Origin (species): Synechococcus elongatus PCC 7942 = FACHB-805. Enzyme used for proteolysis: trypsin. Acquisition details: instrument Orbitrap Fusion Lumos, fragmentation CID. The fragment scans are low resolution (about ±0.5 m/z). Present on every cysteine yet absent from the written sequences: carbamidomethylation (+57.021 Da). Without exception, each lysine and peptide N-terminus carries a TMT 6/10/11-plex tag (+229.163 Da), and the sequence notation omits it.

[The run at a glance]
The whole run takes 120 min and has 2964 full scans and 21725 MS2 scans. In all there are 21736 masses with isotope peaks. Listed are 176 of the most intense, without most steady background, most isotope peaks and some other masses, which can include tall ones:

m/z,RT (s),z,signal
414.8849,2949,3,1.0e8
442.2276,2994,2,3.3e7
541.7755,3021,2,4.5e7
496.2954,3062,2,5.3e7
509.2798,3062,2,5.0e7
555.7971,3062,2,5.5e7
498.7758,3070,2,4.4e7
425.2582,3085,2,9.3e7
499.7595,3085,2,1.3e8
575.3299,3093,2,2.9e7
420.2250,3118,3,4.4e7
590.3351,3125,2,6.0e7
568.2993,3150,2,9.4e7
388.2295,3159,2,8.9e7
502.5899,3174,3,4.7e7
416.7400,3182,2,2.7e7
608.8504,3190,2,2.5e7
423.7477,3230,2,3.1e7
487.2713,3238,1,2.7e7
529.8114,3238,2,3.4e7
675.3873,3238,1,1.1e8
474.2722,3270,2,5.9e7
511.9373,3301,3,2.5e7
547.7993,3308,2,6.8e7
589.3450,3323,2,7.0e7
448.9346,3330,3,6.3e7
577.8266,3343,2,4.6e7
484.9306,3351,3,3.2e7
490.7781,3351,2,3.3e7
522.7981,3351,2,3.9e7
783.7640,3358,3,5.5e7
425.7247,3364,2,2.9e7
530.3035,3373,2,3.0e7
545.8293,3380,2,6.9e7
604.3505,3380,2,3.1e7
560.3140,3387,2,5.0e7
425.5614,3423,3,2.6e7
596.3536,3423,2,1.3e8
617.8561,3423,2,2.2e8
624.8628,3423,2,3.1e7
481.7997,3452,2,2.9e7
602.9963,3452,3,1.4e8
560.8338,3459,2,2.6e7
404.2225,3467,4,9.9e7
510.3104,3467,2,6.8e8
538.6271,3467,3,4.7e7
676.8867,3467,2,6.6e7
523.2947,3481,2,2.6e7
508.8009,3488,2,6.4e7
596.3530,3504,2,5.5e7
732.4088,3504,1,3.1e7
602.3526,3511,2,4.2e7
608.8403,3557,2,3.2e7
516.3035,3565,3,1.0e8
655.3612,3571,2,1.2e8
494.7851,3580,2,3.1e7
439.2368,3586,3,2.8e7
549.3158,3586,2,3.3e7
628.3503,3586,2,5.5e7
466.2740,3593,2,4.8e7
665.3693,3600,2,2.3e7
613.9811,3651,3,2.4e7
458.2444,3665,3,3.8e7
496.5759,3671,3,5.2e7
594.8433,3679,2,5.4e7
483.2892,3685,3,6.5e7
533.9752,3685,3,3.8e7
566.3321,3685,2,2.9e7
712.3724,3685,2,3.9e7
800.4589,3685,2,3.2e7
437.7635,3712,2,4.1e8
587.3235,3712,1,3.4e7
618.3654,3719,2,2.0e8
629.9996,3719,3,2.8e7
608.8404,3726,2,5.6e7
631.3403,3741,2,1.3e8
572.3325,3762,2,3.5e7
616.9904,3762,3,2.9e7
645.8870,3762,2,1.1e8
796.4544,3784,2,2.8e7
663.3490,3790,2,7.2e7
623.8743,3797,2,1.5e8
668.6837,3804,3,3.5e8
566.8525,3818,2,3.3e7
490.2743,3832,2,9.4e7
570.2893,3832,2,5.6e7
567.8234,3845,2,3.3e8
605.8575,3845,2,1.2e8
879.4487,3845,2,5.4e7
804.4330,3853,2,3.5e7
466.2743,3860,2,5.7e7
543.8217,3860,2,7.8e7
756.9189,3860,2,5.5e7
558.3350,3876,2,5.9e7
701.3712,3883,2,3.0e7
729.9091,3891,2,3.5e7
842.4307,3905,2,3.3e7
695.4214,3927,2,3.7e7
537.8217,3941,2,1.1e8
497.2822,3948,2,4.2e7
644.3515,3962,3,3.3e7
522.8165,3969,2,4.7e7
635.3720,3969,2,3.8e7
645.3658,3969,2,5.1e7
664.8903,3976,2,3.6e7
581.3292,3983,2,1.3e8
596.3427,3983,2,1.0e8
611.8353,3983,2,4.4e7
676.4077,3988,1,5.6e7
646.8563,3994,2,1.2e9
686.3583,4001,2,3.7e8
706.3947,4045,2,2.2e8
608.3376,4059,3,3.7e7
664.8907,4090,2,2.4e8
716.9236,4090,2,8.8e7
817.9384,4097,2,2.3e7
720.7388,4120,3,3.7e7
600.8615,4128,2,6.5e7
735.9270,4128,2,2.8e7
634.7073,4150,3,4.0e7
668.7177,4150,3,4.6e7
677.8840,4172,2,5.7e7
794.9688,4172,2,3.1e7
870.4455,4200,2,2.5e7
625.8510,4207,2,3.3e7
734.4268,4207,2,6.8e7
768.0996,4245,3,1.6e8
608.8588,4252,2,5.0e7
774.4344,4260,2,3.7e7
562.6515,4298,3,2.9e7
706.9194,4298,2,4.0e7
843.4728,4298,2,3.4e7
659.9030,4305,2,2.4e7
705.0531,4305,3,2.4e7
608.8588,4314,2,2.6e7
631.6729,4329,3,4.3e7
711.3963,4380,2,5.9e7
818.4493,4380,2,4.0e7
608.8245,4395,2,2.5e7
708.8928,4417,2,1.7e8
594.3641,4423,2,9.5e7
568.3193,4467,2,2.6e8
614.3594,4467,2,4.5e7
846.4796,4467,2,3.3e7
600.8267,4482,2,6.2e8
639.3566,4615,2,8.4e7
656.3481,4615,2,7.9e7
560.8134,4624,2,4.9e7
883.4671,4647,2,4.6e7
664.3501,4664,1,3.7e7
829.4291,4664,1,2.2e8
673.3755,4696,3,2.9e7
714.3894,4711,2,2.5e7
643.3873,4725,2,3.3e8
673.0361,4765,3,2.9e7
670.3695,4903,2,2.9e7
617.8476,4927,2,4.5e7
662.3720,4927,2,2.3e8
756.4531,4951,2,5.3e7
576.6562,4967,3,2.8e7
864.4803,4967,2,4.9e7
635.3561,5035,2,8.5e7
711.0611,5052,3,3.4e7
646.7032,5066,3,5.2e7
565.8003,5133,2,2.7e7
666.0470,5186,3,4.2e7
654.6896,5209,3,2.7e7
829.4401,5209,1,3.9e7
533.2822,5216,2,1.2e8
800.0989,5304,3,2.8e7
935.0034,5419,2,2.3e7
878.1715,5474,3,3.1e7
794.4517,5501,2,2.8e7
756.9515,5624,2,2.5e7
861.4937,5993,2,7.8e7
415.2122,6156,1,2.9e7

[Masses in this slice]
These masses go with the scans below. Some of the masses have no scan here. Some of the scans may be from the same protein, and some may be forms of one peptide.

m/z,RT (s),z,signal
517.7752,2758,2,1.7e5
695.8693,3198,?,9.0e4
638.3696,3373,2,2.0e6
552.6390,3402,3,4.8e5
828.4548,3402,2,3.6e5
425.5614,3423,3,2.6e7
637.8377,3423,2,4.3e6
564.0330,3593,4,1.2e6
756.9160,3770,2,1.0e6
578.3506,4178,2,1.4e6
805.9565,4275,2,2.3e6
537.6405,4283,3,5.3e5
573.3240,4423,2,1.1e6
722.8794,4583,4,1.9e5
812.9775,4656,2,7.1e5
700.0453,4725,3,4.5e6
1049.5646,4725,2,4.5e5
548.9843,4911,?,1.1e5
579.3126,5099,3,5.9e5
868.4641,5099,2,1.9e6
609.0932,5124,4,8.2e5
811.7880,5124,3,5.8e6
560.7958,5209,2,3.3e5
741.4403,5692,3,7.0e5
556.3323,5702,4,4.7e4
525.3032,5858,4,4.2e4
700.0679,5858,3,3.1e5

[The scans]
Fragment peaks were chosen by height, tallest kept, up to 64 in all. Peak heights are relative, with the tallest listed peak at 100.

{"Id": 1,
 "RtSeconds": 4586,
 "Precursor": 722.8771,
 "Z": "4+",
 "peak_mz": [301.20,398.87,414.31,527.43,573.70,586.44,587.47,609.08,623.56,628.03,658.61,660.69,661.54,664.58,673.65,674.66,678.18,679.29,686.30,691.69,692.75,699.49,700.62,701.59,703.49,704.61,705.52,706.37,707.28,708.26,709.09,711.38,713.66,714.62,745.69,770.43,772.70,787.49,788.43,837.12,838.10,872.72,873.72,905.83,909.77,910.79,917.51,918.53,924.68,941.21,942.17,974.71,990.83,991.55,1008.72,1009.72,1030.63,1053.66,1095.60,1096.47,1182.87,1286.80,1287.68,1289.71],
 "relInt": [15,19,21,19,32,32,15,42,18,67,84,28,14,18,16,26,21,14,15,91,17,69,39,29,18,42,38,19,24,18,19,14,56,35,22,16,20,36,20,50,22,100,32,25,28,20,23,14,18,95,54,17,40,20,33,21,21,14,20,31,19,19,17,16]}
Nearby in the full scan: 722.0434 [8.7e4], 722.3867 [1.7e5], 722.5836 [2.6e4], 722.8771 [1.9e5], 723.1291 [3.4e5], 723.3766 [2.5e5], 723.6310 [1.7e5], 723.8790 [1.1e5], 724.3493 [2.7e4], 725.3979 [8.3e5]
Assignments:
y10^2+	658.61
y12^2+ +ID	772.70
y13^2+ +E	837.12
y14^2+ +A	872.72
y15^2+ +H	941.21
y15^3+	628.03
y16^2+ +V	990.83
y18^2+ +PI	1095.60
b4	586.44
b5 +L	699.49
b7 +PI	909.77
b8 +V	1008.72
b9^2+ +H	573.70
b10^2+ +A	609.08
b11^2+ +E	673.65
b13^2+ +ID	787.49
b16^3+ +YQR	674.66
b22^3+	905.83
b11-H2O^2+	664.58
b19-H2O^2+	1182.87
b4 M+1	587.47
b5 M+1	700.62
b7 M+1	910.79
b8 M+1	1009.72
Call: GSVILPIVHAEIDYQRPTYCGDR (confidence 99%)
From: 1,4-dihydroxy-2-naphthoyl-CoA hydrolase (Synpcc7942_1744, Q31ME5)

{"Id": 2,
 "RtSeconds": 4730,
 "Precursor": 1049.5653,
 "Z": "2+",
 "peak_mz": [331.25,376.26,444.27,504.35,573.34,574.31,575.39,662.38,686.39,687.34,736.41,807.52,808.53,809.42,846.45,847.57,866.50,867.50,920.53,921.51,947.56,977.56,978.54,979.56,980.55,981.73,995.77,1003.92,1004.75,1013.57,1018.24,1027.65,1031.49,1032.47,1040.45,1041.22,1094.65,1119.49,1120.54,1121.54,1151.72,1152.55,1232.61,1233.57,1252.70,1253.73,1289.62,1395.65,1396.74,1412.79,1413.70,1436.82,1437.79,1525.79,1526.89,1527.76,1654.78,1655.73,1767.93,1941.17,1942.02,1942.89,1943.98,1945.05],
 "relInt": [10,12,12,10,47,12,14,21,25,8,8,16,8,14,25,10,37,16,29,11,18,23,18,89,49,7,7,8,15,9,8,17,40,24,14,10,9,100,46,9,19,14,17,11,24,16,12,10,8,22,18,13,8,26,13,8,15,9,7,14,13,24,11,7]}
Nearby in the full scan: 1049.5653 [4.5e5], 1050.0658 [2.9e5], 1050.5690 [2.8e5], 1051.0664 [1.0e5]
Assignments:
y1 +K	376.26
y2 +Q	504.35
y3 +A	575.39
y4 +S	662.38
y5 +F	809.42
y6 +G	866.50
y7 +L	979.56
y8 +D	1094.65
y9 +G	1151.72
y10 +T	1252.70
y11 +C	1412.79
y12 +L	1525.79
y13 +E	1654.78
y14 +I	1767.93
b1 +T	331.25
b2 +I	444.27
b3 +E	573.34
b4 +L	686.39
b5 +C	846.45
b6 +T	947.56
b8 +GD	1119.49
b9 +L	1232.61
b10 +G	1289.62
b11 +F	1436.82
y11-NH3	1395.65
prec-H2O^2+	1040.45
b3 M+1	574.31
b4 M+1	687.34
b5 M+1	847.57
y6 M+1	867.50
y7 M+1	980.55
b8 M+1	1120.54
y9 M+1	1152.55
b9 M+1	1233.57
y10 M+1	1253.73
y11-NH3 M+1	1396.74
y11 M+1	1413.70
b11 M+1	1437.79
y12 M+1	1526.89
y13 M+1	1655.73
Call: TIELCTGDLGFSAQK (confidence 99%)
From: Serine--tRNA ligase (serS, Q8GMR7)

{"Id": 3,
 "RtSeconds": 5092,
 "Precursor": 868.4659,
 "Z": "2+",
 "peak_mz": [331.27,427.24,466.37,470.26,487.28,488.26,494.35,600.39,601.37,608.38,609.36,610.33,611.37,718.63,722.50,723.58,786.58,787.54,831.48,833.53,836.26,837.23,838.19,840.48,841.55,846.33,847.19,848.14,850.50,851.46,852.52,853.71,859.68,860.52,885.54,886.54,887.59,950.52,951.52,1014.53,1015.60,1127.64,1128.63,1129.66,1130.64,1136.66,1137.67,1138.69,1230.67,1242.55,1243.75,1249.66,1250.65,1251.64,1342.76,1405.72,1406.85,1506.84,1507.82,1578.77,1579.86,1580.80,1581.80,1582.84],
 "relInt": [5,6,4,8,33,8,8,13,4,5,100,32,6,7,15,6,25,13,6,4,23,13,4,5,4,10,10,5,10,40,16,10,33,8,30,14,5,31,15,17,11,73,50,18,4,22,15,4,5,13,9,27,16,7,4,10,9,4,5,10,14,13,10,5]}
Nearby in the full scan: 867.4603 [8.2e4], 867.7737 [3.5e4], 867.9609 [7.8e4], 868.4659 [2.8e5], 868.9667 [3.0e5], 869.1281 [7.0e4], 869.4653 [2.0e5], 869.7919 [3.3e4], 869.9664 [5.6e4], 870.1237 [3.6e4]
Assignments:
y5	487.28
y6 +L	600.39
y7 +W	786.58
y8 +V	885.54
y9 +E	1014.53
y10 +I	1127.64
y11 +D	1242.55
y12 +Y	1405.72
b1 +T	331.27
b2 +Y	494.35
b3 +D	609.36
b4 +I	722.50
b5 +E	851.46
b6 +V	950.52
b7 +W	1136.66
b8 +L	1249.66
y5-NH3	470.26
b5-H2O	833.53
a2	466.37
prec-H2O^2+	859.68
y5 M+1	488.26
y6 M+1	601.37
b3 M+1	610.33
b4 M+1	723.58
y7 M+1	787.54
b5 M+1	852.52
y8 M+1	886.54
b6 M+1	951.52
y9 M+1	1015.60
y10 M+1	1128.63
b7 M+1	1137.67
y11 M+1	1243.75
b8 M+1	1250.65
y12 M+1	1406.85
Call: TYDIEVWLPSAGR (confidence 99%)
From: Serine--tRNA ligase (serS, Q8GMR7)

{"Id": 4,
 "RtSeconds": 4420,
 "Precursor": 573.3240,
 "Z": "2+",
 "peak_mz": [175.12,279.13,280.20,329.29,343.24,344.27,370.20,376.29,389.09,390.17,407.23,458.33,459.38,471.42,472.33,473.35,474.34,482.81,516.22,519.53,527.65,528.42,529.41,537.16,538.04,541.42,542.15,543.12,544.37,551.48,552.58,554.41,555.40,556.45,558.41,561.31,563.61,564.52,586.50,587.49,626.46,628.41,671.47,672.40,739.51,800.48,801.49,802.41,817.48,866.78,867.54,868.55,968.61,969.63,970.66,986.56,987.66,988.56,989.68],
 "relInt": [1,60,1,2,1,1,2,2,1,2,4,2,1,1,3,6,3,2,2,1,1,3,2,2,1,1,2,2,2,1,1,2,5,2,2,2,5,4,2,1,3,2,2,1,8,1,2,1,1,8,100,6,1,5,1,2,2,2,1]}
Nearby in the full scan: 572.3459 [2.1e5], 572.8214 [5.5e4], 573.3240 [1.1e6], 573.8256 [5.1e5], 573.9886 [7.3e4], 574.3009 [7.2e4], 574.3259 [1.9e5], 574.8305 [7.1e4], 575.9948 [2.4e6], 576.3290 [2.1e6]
Assignments:
y2 +PY	279.13
y3 +Q	407.23
b3 +VPE	555.40
b4 +A	626.46
b5 +L	739.51
b6 +Q	867.54
b3 M+1	556.45
b6 M+1	868.55
Call: VPEALQPY (confidence 98%)
From: Serine--tRNA ligase (serS, Q8GMR7)

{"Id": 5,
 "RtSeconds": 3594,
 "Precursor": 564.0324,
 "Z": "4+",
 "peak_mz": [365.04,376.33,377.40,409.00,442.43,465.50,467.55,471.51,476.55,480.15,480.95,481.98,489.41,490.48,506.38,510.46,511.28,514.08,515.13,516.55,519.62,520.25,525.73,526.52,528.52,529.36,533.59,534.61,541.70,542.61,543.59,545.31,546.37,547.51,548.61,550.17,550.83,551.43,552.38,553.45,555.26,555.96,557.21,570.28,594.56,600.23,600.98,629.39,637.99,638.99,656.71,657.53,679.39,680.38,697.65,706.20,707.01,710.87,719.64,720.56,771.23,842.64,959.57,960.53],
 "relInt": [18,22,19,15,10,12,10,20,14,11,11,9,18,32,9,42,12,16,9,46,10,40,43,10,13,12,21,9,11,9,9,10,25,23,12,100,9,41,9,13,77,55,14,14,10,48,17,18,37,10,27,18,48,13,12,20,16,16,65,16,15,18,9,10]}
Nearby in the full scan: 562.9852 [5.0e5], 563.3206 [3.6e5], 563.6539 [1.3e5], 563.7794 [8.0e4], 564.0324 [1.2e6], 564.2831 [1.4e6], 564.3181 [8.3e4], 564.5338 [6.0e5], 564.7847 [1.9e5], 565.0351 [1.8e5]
Assignments:
y5	550.17
y6 +E	679.39
y10^2+	594.56
b2 +IV	442.43
b7^2+	490.48
b11^2+	719.64
b12^3+ +H	525.73
b3-NH3	553.45
y11^2+ or y17^3+	637.99
b6 or y15^2+	842.64
y6 M+1	680.38
Call: IVQSNAHSAWNHEGGNFR (confidence 99%)
From: Adenylosuccinate lyase (Synpcc7942_0315, Q31RH2)

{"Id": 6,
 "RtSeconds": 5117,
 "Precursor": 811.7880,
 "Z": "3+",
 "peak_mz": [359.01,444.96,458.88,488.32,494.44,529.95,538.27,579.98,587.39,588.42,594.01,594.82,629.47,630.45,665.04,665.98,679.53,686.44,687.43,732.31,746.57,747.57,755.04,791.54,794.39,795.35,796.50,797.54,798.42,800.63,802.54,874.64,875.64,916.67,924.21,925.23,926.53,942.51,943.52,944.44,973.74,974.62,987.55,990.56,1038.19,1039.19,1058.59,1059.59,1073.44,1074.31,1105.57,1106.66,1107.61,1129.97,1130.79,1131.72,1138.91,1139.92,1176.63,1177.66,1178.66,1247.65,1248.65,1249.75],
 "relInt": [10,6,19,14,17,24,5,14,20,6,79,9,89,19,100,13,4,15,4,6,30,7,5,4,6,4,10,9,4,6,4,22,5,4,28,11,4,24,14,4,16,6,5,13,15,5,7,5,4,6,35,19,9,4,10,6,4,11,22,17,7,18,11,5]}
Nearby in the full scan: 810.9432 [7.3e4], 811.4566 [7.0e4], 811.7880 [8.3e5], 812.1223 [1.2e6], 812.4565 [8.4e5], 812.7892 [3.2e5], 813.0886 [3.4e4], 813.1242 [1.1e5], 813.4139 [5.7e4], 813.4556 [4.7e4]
Assignments:
y4	488.32
y6 +VV	686.44
y8 +QQ	942.51
y9 +Y	1105.57
y10 +A	1176.63
y11 +A	1247.65
b2^2+ +KE	359.01
b4 +AE	916.67
b4^2+	458.88
b5 +A	987.55
b5^2+	494.44
b6 +A	1058.59
b6^2+	529.95
b7^2+ +Q	594.01
b8^2+ +A	629.47
b9^2+ +A	665.04
b10^2+ +Y	746.57
b12^2+ +QQ	874.64
b14^2+ +VV	973.74
b15^2+ +E	1038.19
y7-H2O	796.50
y10-H2O^2+	579.98
b1 or y5	587.39
b13^2+ or y17^2+	924.21
y6 M+1	687.43
y8 M+1	943.52
b6 M+1	1059.59
y9 M+1	1106.66
y10 M+1	1177.66
y11 M+1	1248.65
Call: KEAEAAQAAYQQVVEALR (confidence 99%)
From: UPF0367 protein Synpcc7942_1638 (Synpcc7942_1638, Q31MQ1) (or a close relative)

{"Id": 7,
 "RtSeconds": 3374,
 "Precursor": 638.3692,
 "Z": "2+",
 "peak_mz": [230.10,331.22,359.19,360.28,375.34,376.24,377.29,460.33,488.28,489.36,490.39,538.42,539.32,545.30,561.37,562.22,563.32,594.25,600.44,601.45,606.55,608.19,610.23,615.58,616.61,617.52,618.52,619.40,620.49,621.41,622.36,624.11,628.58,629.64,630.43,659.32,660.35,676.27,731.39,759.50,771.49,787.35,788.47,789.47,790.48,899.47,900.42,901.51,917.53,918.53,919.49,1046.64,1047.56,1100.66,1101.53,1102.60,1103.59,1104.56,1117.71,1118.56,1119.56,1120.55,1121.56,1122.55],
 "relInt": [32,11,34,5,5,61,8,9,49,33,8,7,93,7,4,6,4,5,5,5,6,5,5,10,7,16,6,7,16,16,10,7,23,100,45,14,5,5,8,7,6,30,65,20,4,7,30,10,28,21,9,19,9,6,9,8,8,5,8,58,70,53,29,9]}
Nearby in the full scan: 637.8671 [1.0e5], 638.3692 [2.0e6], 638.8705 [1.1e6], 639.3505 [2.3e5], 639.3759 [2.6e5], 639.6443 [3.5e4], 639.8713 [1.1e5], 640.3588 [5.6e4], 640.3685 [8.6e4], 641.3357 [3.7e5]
Assignments:
y1 +K	376.24
y2 +L	489.36
y3 +Q	617.52
y4 +N	731.39
y5 +G	788.47
y6 +E	917.53
b1 +E	359.19
b2 +E	488.28
b3 +G	545.30
b4 +N	659.32
b5 +Q	787.35
b6 +L	900.42
y3-NH3	600.44
y5-NH3	771.49
y6-H2O	899.47
a1	331.22
a2	460.33
prec-H2O^2+	629.64
b1 M+1	360.28
y1 M+1	377.29
y2 M+1	490.39
y3 M+1	618.52
b4 M+1	660.35
y5 M+1	789.47
b6 M+1	901.51
y6 M+1	918.53
Call: EEGNQLK (confidence 99%)
From: Serine--tRNA ligase (serS, Q8GMR7)

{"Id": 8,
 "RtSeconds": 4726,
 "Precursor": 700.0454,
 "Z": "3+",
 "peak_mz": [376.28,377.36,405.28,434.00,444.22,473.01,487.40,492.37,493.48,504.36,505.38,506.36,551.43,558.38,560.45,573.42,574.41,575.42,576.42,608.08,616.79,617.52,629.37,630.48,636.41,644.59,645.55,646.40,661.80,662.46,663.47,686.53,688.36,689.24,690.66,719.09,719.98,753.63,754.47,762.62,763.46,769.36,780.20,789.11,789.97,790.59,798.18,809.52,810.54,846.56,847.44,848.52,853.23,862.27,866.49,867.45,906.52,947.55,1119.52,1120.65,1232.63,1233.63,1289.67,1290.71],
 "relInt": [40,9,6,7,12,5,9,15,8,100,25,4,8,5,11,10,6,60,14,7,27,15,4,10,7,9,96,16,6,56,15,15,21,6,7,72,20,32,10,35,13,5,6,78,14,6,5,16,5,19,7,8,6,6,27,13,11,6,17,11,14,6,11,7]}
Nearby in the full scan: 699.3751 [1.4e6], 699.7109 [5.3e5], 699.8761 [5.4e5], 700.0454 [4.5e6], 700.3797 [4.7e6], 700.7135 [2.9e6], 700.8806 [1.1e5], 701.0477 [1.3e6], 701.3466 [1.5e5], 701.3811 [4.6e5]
The same neutral mass as scan 2, in a different charge state and at about the same time. The peaks in common include that scan's b9, b10, y1, y2, y3, y4, y5 and y6.
Assignments:
y1 +K	376.28
y2 +Q	504.36
y3 +A	575.42
y4 +S	662.46
y5 +F	809.52
y5^2+	405.28
y6 +G	866.49
y6^2+	434.00
b2 +TI	444.22
b3 +E	573.42
b4 +L	686.53
b5 +C	846.56
b6 +T	947.55
b8 +GD	1119.52
b8^2+	560.45
b9 +L	1232.63
b9^2+	616.79
b10 +G	1289.67
b10^2+	645.55
b11^2+ +F	719.09
b12^2+ +S	762.62
b13^2+ +A	798.18
y2-NH3	487.40
y3-NH3	558.38
y6-H2O	848.52
b8-H2O^2+	551.43
b9-H2O^2+	608.08
b10-H2O^2+	636.41
b12-H2O^2+	753.63
b13-H2O^2+	789.11
y1 M+1	377.36
y2 M+1	505.38
y4 M+1	663.47
y5 M+1	810.54
b5 M+1	847.44
y6 M+1	867.45
b8 M+1	1120.65
b9 M+1	1233.63
b10 M+1	1290.71
Call: TIELCTGDLGFSAQK (confidence 99%)
From: Serine--tRNA ligase (serS, Q8GMR7)

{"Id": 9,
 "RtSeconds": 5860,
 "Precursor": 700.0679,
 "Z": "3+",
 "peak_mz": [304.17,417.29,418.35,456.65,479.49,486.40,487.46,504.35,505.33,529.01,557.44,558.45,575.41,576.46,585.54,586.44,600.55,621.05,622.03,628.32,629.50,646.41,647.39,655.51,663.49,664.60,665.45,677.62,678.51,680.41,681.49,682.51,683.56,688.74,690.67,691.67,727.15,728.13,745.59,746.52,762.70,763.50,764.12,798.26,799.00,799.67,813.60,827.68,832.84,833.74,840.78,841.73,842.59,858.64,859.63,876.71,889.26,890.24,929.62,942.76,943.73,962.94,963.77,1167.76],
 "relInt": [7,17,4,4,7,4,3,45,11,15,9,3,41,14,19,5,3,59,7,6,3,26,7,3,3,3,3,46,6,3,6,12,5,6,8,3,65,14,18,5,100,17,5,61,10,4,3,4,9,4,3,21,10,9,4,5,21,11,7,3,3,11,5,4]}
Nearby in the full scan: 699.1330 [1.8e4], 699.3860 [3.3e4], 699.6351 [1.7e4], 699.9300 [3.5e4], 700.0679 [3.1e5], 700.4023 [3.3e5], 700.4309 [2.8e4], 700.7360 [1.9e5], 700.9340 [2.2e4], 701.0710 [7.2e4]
Assignments:
y2 +ER	304.17
y3 +L	417.29
y4 +S	504.35
y5 +A	575.41
y6 +A	646.41
y7 +V	745.59
y8 +L	858.64
y9 +A	929.62
b7^2+	529.01
b8^2+ +L	585.54
b9^2+ +A	621.05
b10^2+ +L	677.62
b11^2+ +V	727.15
b12^2+ +A	762.70
b13^2+ +A	798.26
b14^2+ +S	841.73
b16^2+ +LE	962.94
y4-H2O	486.40
y5-H2O	557.44
b14-H2O^2+	832.84
b15-H2O^2+	889.26
y3 M+1	418.35
y4 M+1	505.33
y5 M+1	576.46
y6 M+1	647.39
y7 M+1	746.52
y8 M+1	859.63
Call: HAEYVQVLALVAASLER (confidence 99%)
From: Adenylosuccinate lyase (Synpcc7942_0315, Q31RH2)

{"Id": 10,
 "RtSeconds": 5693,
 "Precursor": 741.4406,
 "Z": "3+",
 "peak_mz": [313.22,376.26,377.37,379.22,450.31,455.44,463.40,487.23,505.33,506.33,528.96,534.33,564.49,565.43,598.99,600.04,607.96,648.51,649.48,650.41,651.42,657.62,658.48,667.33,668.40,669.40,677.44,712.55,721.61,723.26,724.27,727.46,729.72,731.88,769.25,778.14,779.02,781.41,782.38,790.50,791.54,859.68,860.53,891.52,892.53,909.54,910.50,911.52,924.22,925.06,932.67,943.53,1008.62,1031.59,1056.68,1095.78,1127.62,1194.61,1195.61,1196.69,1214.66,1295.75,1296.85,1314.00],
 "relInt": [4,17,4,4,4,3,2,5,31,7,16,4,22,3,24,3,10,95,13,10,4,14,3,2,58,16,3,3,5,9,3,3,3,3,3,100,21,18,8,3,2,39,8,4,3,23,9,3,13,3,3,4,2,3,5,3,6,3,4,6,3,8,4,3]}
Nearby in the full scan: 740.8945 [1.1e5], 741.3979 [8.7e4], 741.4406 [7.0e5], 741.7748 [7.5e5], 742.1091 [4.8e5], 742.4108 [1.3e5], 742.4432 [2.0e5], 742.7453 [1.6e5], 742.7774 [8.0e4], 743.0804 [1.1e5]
Assignments:
y1 +K	376.26
y2 +E	505.33
y3 +Y	668.40
y4 +L	781.41
y5 +Q	909.54
y6 +V	1008.62
y7 +S	1095.78
b5	727.46
b7 +SE	943.53
b8 +I	1056.68
b8^2+	528.96
b9 +A	1127.62
b9^2+	564.49
b10 +S	1214.66
b10^2+	607.96
b11^2+ +V	657.62
b12^2+ +Q	721.61
b13^2+ +L	778.14
b14^2+ +Y	859.68
b15^2+ +E	924.22
y5-H2O	891.52
b10-H2O	1196.69
b10-H2O^2+	598.99
b11-H2O	1295.75
b11-H2O^2+	648.51
y1 M+1	377.37
y2 M+1	506.33
y3 M+1	669.40
y4 M+1	782.38
y5 M+1	910.50
b11-H2O M+1	1296.85
Call: LAVLTSEIASVQLYEK (confidence 99%)
From: UPF0367 protein Synpcc7942_1638 (Synpcc7942_1638, Q31MQ1)

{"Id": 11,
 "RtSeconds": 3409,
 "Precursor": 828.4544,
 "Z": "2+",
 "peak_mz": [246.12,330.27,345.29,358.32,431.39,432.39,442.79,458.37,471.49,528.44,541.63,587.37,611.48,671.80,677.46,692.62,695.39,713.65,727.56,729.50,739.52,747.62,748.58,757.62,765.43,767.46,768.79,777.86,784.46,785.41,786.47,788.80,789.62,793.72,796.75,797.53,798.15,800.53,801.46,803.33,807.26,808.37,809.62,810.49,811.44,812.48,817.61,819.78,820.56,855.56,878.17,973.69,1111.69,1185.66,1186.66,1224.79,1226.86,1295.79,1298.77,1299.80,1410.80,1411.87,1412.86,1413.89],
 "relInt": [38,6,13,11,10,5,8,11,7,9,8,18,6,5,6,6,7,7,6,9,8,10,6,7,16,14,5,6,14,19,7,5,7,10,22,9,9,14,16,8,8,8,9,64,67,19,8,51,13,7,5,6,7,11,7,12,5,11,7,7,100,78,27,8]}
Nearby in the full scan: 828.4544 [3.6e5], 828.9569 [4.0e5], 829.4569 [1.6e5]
Assignments:
y2 +AR	246.12
y7	801.46
y11	1185.66
y12 +I	1298.77
b1 +Q	358.32
b2 +I	471.49
b3 +G	528.44
b5 +AQ	727.56
b6 +Q	855.56
b8 +QQ	1111.69
b9 +L	1224.79
b10 +A	1295.79
b11 +N[Deamidated]	1410.80
y7-NH3	784.46
a1	330.27
prec-H2O^2+	819.78
y11 M+1	1186.66
b11 M+1	1411.87
Call: QIGAQQQQLAN[Deamidated]AR (confidence 99%)
From: Type IV pilus assembly protein PilO (Synpcc7942_2451, Q31KD8)

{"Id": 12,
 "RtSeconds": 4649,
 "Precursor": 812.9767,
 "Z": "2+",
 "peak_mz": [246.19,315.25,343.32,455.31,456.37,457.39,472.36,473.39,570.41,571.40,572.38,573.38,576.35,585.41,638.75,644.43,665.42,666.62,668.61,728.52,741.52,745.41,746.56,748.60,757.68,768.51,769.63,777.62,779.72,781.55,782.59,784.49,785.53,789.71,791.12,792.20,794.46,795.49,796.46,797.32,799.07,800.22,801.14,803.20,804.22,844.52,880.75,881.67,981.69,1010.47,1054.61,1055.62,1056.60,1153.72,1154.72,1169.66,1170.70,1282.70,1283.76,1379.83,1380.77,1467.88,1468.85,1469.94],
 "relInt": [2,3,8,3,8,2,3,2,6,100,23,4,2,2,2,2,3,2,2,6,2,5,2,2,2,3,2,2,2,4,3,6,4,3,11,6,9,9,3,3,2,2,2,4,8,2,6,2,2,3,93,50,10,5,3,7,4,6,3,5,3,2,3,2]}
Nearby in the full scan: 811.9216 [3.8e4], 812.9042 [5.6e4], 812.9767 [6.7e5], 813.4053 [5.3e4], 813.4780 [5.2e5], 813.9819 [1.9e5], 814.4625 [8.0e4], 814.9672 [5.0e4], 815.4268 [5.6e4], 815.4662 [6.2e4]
Assignments:
y2 +AR	246.19
y4 +PE	472.36
y5 +T	573.38
y6 +A	644.43
y7 +T	745.41
y8 +V	844.52
y10 +PI	1054.61
y11 +D	1169.66
y11^2+	585.41
y12 +L	1282.70
b1 +L	343.32
b2 +L	456.37
b3 +D	571.40
b5 +PI	781.55
b6 +V	880.75
b7 +T	981.69
b9 +AT	1153.72
b11 +PE	1379.83
y4-NH3	455.31
a1	315.25
b2 M+1	457.39
b3 M+1	572.38
y7 M+1	746.56
b6 M+1	881.67
y10 M+1	1055.62
b9 M+1	1154.72
y11 M+1	1170.70
y12 M+1	1283.76
b11 M+1	1380.77
Call: LLDPIVTATPEAR (confidence 99%)
From: Gamma-glutamyltransferase. Threonine peptidase. MEROPS family T03 (Synpcc7942_0185, Q31RV2)

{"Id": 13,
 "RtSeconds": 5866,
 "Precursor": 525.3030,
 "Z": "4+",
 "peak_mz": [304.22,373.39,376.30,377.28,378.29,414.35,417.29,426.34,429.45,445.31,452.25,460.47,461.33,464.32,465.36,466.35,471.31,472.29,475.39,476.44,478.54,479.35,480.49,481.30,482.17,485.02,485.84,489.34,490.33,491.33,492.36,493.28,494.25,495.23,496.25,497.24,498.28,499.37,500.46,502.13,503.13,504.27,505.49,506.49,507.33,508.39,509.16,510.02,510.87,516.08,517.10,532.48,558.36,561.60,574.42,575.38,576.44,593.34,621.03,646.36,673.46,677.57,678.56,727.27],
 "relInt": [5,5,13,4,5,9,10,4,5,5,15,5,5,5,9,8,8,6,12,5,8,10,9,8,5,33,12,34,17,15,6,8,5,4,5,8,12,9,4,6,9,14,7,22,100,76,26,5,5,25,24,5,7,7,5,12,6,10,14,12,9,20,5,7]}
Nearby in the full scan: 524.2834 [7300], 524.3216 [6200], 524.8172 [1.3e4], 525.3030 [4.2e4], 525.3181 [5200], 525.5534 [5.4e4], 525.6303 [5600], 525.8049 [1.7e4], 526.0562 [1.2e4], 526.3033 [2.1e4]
Same neutral mass as scan 9, at another charge and at about the same time. Shared peaks include that scan's b9^2+, b10^2+, y2, y3, y4, y5 and y6.
Assignments:
y2 +ER	304.22
y3 +L	417.29
y4 +S	504.27
y5 +A	575.38
y6 +A	646.36
y9^2+ +ALV	465.36
b6^2+	479.35
b9^2+ +VLA	621.03
b10^2+ +L	677.57
Call: HAEYVQVLALVAASLER (confidence 90%)
From: Adenylosuccinate lyase (Synpcc7942_0315, Q31RH2)

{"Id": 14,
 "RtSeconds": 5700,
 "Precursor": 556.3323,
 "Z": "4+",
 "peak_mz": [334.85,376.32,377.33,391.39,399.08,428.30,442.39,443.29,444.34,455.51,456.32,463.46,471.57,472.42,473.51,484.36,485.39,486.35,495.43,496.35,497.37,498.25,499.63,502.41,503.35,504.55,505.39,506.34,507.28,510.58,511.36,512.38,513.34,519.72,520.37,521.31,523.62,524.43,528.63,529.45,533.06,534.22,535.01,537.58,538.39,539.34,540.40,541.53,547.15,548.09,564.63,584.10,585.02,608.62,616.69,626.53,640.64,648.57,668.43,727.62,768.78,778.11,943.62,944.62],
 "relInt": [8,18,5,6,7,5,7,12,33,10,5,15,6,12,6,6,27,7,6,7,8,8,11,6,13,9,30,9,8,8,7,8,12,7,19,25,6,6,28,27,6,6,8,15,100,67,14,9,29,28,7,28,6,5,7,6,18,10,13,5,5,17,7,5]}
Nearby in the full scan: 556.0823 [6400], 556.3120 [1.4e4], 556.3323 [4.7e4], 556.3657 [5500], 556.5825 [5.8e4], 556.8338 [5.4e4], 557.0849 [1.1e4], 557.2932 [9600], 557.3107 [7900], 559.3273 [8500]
The same neutral mass as scan 10, in a different charge state and at about the same time. The peaks in common include scan 10's b5, b7, b13^2+, y1, y2 and y3.
Assignments:
y1 +K	376.32
y2 +E	505.39
y3 +Y	668.43
y5^2+ +QL	455.51
y8^2+ +ASV	584.10
y9^2+ +I	640.64
b3 +LAV	513.34
b4 +L	626.53
b5 +T	727.62
b7 +SE	943.62
b13^2+	778.11
b3-H2O	495.43
b11-H2O^2+	648.57
a3	485.39
y1 M+1	377.33
y2 M+1	506.34
b7 M+1	944.62
Call: LAVLTSEIASVQLYEK (confidence 99%)
From: UPF0367 protein Synpcc7942_1638 (Synpcc7942_1638, Q31MQ1)

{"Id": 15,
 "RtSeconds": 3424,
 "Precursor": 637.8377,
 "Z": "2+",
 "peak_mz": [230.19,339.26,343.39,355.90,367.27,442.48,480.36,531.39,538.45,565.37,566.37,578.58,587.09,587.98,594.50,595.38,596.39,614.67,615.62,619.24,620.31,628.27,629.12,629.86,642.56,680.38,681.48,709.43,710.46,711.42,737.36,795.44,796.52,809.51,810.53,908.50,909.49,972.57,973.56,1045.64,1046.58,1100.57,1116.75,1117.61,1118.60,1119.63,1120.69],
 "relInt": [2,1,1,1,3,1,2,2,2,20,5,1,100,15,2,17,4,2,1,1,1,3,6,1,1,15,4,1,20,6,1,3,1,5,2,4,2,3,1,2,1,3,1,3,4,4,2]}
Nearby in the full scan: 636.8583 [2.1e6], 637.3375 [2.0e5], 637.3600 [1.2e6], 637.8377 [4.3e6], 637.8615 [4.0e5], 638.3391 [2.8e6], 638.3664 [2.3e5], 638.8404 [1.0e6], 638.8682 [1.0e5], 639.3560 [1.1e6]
Assignments:
y4	565.37
y5 +D	680.38
y6 +D	795.44
y7 +L	908.50
b1 +H	367.27
b3 +LD	595.38
b4 +D	710.46
b5 +V	809.51
b6 +Y	972.57
b7 +Q	1100.57
prec-H2O^2+	629.12
y4 M+1	566.37
b3 M+1	596.39
y5 M+1	681.48
b4 M+1	711.42
y6 M+1	796.52
b5 M+1	810.53
y7 M+1	909.49
b6 M+1	973.56
Call: HLDDVYQR (confidence 99%)
From: Adenylosuccinate lyase (Synpcc7942_0315, Q31RH2)

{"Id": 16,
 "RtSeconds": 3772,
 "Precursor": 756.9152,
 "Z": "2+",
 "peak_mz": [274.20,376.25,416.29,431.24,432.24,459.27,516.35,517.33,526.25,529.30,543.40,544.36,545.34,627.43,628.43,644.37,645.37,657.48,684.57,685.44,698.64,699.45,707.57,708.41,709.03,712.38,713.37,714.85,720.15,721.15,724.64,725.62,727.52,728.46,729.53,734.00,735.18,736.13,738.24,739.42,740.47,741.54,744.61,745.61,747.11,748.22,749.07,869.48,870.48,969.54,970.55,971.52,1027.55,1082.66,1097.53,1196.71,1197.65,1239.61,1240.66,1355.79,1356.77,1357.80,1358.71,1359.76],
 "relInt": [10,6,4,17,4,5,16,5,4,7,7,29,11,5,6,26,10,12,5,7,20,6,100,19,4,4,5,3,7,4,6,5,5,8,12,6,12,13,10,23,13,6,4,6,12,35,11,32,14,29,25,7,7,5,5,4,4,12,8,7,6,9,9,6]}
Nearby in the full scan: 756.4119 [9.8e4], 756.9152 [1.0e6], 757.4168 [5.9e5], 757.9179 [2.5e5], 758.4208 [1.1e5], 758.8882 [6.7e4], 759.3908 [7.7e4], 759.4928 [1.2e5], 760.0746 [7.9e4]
Assignments:
y2 +RV	274.20
y5 +GPD	543.40
y6 +T	644.37
y9 +PVE	969.54
y10 +L	1082.66
y11 +N	1196.71
b2 +SN	431.24
b3 +L	544.36
b5 +PV	740.47
b6 +E	869.48
b8 +TG	1027.55
b10 +PD	1239.61
b11^2+ +R	698.64
a3	516.35
a5	712.38
prec-H2O^2+	748.22
b2 M+1	432.24
b3 M+1	545.34
y6 M+1	645.37
b5 M+1	741.54
b6 M+1	870.48
y11 M+1	1197.65
b10 M+1	1240.66
Call: SNLPVETGPDRV (confidence 99%)
From: Putative thiosulfate sulfurtransferase (rhdA, P27477)

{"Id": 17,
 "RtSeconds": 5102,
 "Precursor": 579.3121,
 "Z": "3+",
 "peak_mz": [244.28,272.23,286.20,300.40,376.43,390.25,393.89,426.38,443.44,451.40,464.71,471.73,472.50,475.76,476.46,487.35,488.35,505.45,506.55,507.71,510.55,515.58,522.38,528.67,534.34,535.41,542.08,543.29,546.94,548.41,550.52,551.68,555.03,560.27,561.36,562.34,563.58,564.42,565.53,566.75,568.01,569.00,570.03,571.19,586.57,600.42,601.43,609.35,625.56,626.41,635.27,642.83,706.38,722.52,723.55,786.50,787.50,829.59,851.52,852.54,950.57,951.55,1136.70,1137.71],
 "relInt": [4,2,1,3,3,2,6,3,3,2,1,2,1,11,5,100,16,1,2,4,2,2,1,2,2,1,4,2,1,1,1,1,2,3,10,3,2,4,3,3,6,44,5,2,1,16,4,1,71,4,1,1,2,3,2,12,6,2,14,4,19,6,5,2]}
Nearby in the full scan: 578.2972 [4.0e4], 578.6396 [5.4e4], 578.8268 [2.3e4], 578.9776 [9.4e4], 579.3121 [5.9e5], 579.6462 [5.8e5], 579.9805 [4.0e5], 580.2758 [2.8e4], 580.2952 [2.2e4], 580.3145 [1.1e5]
The same neutral mass as scan 3, in a different charge state and at about the same time. Recurring here: that scan's b4, b5, b6, b7, y5, y6 and y7.
Assignments:
y5	487.35
y5^2+	244.28
y6 +L	600.42
y7 +W	786.50
y7^2+	393.89
y8^2+ +V	443.44
y10^2+ +IE	564.42
b4	722.52
b5 +E	851.52
b6 +V	950.57
b6^2+	475.76
b7 +W	1136.70
b7^2+	569.00
b8^2+ +L	625.56
y5 M+1	488.35
y6 M+1	601.43
b4 M+1	723.55
y7 M+1	787.50
b5 M+1	852.54
b6 M+1	951.55
b7 M+1	1137.71
Call: TYDIEVWLPSAGR (confidence 99%)
From: Serine--tRNA ligase (serS, Q8GMR7)

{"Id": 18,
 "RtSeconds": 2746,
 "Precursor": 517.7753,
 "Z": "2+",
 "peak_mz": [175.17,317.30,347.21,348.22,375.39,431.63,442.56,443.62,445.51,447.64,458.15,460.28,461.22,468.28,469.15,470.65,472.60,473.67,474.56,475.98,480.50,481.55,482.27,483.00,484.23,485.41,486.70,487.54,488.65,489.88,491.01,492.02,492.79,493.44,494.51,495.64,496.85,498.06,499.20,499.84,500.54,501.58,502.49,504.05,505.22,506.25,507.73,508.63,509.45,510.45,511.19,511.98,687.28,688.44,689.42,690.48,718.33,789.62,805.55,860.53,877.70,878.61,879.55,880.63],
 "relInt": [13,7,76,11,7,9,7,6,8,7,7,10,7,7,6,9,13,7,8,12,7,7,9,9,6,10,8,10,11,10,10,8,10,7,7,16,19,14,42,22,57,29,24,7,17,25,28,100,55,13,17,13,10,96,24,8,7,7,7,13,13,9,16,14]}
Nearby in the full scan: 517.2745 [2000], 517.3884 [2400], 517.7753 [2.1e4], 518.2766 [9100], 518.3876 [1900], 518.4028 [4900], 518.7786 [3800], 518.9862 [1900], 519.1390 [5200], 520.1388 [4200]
Assignments:
y1 +R	175.17
y3 +TA	347.21
y6 +QQD	718.33
b1 +S	317.30
b4 +QQD	688.44
b5 +T	789.62
b6 +A	860.53
prec-H2O^2+	508.63
b4 M+1	689.42
Call: SQQDTAR (confidence 85%)
From: Asparagine synthetase domain-containing protein (Synpcc7942_1387, Q31NF2)

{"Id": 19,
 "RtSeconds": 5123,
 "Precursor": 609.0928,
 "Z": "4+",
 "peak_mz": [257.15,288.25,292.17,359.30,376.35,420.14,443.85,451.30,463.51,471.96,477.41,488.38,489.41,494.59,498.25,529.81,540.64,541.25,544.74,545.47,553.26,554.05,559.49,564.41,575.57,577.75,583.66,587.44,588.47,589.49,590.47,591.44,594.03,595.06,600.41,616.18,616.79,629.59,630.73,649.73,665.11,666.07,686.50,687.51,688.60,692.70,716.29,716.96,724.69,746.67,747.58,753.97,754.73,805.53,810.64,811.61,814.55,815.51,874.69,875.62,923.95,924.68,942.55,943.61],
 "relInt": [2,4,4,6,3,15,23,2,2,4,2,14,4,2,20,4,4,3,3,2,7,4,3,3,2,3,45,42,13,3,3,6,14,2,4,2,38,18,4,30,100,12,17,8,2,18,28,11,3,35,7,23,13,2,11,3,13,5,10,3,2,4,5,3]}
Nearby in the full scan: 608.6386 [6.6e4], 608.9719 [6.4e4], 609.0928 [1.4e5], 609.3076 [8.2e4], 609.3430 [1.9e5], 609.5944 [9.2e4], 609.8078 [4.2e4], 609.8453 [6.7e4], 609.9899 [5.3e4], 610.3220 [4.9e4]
Same neutral mass as scan 6, at another charge and at about the same time. The peaks in common include that scan's b7^2+, b8^2+, b9^2+, b10^2+, b12^2+, y4, y6 and y8.
Assignments:
y2 +LR	288.25
y3 +A	359.30
y4 +E	488.38
y5 +V	587.44
y6 +V	686.50
y7 +Q	814.55
y8 +Q	942.55
b7^2+	594.03
b8^2+ +A	629.59
b9^2+ +A	665.11
b10^2+ +Y	746.67
b11^2+ +Q	810.64
b12^2+ +Q	874.69
a1	559.49
y4 M+1	489.41
y5 M+1	588.47
y6 M+1	687.51
y7 M+1	815.51
y8 M+1	943.61
Call: KEAEAAQAAYQQVVEALR (confidence 99%)
From: UPF0367 protein Synpcc7942_1638 (Synpcc7942_1638, Q31MQ1) (or a close relative)

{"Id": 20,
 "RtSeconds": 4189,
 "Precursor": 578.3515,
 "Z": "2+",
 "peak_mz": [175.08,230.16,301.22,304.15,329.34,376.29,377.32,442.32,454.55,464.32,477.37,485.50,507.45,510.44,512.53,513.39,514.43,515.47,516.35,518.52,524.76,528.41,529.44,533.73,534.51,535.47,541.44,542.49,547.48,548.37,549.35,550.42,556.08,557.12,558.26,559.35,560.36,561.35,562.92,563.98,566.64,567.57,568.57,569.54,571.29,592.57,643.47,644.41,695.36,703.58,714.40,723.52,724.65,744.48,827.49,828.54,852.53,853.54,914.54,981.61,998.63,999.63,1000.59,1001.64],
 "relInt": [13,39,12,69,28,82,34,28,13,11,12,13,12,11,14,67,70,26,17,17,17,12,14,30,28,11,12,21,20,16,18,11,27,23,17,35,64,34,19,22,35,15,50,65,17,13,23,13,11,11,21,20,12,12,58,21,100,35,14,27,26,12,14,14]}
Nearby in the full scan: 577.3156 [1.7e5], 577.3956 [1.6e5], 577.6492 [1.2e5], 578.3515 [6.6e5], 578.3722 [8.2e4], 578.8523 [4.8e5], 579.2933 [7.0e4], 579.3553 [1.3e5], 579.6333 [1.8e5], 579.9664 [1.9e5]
Assignments:
y1 +R	175.08
y2 +E	304.15
y5 +PLE	643.47
y6 +A	714.40
y7 +L	827.49
b1 +V	329.34
b2 +L	442.32
b3 +A	513.39
b5 +PL	723.52
b6 +E	852.53
b7 +E	981.61
a1	301.22
prec-H2O^2+	569.54
b5 M+1	724.65
y7 M+1	828.54
b6 M+1	853.54
Call: VLAPLEER (confidence 99%)
From: Serine/threonine protein kinase (Synpcc7942_0600, Q31QN7)

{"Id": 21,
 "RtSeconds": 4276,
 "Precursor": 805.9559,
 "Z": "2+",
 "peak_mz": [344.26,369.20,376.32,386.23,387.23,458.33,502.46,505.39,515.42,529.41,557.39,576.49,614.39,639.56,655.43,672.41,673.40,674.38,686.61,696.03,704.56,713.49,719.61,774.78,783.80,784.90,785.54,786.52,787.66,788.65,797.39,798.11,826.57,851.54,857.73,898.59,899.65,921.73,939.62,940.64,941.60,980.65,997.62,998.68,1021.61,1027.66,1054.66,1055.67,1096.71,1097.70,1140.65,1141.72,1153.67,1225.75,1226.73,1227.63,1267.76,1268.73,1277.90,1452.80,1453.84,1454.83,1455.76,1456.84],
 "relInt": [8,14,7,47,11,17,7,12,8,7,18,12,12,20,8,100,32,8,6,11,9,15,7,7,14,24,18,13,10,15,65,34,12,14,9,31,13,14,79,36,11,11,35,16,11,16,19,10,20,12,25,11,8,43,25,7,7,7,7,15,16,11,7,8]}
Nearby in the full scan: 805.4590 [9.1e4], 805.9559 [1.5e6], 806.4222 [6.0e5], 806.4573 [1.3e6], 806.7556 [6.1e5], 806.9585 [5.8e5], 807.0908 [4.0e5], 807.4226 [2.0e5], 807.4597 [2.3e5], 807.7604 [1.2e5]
Assignments:
y3 +PNR	386.23
y4 +E	515.42
y5 +V	614.39
y6 +V	713.49
y7 +L	826.57
y8 +L	939.62
y9 +D	1054.66
y10 +V	1153.67
y11 +N	1267.76
b1 +N	344.26
b2 +N	458.33
b3 +V	557.39
b4 +D	672.41
b5 +L	785.54
b6 +L	898.59
b7 +V	997.62
b8 +V	1096.71
b9 +E	1225.75
y3-NH3	369.20
b4-NH3	655.43
b7-NH3	980.65
a3	529.41
prec-H2O^2+	797.39
y3 M+1	387.23
b4 M+1	673.40
b6 M+1	899.65
y8 M+1	940.64
b7 M+1	998.68
y9 M+1	1055.67
b8 M+1	1097.70
b9 M+1	1226.73
y11 M+1	1268.73
Call: NNVDLLVVEPNR (confidence 99%)
From: SLH domain-containing protein (sek0027, Q8GMR4)

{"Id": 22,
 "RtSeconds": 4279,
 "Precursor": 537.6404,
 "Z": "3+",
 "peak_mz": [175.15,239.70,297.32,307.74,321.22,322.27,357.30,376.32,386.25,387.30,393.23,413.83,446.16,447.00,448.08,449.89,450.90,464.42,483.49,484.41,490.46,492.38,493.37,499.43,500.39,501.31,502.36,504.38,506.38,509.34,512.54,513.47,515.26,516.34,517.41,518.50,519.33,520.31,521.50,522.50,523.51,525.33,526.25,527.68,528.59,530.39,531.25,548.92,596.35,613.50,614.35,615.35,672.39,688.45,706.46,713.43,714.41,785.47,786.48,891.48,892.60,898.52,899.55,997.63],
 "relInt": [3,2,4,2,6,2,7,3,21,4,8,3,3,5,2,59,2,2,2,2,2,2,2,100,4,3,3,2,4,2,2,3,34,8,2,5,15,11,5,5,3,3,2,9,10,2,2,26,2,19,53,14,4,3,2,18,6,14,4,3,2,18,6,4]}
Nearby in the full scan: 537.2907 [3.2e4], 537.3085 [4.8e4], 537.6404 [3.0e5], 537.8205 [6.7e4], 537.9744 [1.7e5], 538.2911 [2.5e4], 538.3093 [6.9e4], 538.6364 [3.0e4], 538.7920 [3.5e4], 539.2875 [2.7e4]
Same neutral mass as scan 21, at another charge and at about the same time. Shared peaks include that scan's b4, b5, b6, b7, y3, y4, y5 and y6.
Assignments:
y1 +R	175.15
y3 +PN	386.25
y4 +E	515.26
y5 +V	614.35
y5^2+	307.74
y6 +V	713.43
y6^2+	357.30
y7^2+ +L	413.83
y9^2+ +DL	527.68
b4	672.39
b5 +L	785.47
b6 +L	898.52
b6^2+	449.89
b7 +V	997.63
b7^2+	499.43
b8^2+ +V	548.92
b9^2+ +E	613.50
y5-H2O	596.35
y3 M+1	387.30
y4 M+1	516.34
y5 M+1	615.35
y6 M+1	714.41
b5 M+1	786.48
b6 M+1	899.55
Call: NNVDLLVVEPNR (confidence 99%)
From: SLH domain-containing protein (sek0027, Q8GMR4)

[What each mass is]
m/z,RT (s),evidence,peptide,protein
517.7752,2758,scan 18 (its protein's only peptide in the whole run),SQQDTAR,Asparagine synthetase domain-containing protein (Q31NF2) (rests on one peptide)
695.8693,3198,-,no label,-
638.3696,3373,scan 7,EEGNQLK,serS
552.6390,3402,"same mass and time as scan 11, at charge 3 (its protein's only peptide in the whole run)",QIGAQQQQLAN[Deamidated]AR,Type IV pilus assembly protein PilO (Q31KD8) (rests on one peptide)
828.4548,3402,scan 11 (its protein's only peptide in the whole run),QIGAQQQQLAN[Deamidated]AR,Type IV pilus assembly protein PilO (Q31KD8) (rests on one peptide)
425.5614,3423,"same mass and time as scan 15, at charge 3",HLDDVYQR,Adenylosuccinate lyase (Q31RH2)
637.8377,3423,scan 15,HLDDVYQR,Adenylosuccinate lyase (Q31RH2)
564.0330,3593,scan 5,IVQSNAHSAWNHEGGNFR,Adenylosuccinate lyase (Q31RH2)
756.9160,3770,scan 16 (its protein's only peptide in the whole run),SNLPVETGPDRV,rhdA (rests on one peptide)
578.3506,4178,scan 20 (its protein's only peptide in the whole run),VLAPLEER,Serine/threonine protein kinase (Q31QN7) (rests on one peptide)
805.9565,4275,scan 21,NNVDLLVVEPNR,SLH domain-containing protein (Q8GMR4)
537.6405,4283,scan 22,NNVDLLVVEPNR,SLH domain-containing protein (Q8GMR4)
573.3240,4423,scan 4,VPEALQPY,serS
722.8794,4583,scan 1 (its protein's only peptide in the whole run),GSVILPIVHAEIDYQRPTYCGDR,Synpcc7942_1744 (rests on one peptide)
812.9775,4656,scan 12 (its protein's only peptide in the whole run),LLDPIVTATPEAR,Gamma-glutamyltransferase. Threonine peptidase. MEROPS family T03 (Q31RV2) (rests on one peptide)
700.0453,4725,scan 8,TIELCTGDLGFSAQK,serS
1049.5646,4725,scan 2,TIELCTGDLGFSAQK,serS
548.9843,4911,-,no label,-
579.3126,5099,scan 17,TYDIEVWLPSAGR,serS
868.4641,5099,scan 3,TYDIEVWLPSAGR,serS
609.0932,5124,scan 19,KEAEAAQAAYQQVVEALR,Synpcc7942_1638 (or a close relative)
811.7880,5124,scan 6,KEAEAAQAAYQQVVEALR,Synpcc7942_1638 (or a close relative)
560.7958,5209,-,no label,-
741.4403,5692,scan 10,LAVLTSEIASVQLYEK,Synpcc7942_1638
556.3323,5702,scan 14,LAVLTSEIASVQLYEK,Synpcc7942_1638
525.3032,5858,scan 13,HAEYVQVLALVAASLER,Adenylosuccinate lyase (Q31RH2)
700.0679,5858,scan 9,HAEYVQVLALVAASLER,Adenylosuccinate lyase (Q31RH2)

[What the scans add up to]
- Scans 2, 3, 4, 7, 8 and 17: 4 peptides of Serine--tRNA ligase (serS, Q8GMR7). These scans cover residues 78-84, 322-349 and 412-419 of its 428 residues.
- Scans 5, 9, 13 and 15: 3 peptides of Adenylosuccinate lyase (Synpcc7942_0315, Q31RH2). These scans cover residues 219-235, 374-391 and 421-428 of its 431 residues.
- Scans 6, 10, 14 and 19: 2 peptides of UPF0367 protein Synpcc7942_1638 (Synpcc7942_1638, Q31MQ1). These scans cover residues 20-37 and 56-71 of its 88 residues. 1 of the peptides could also come from a close relative.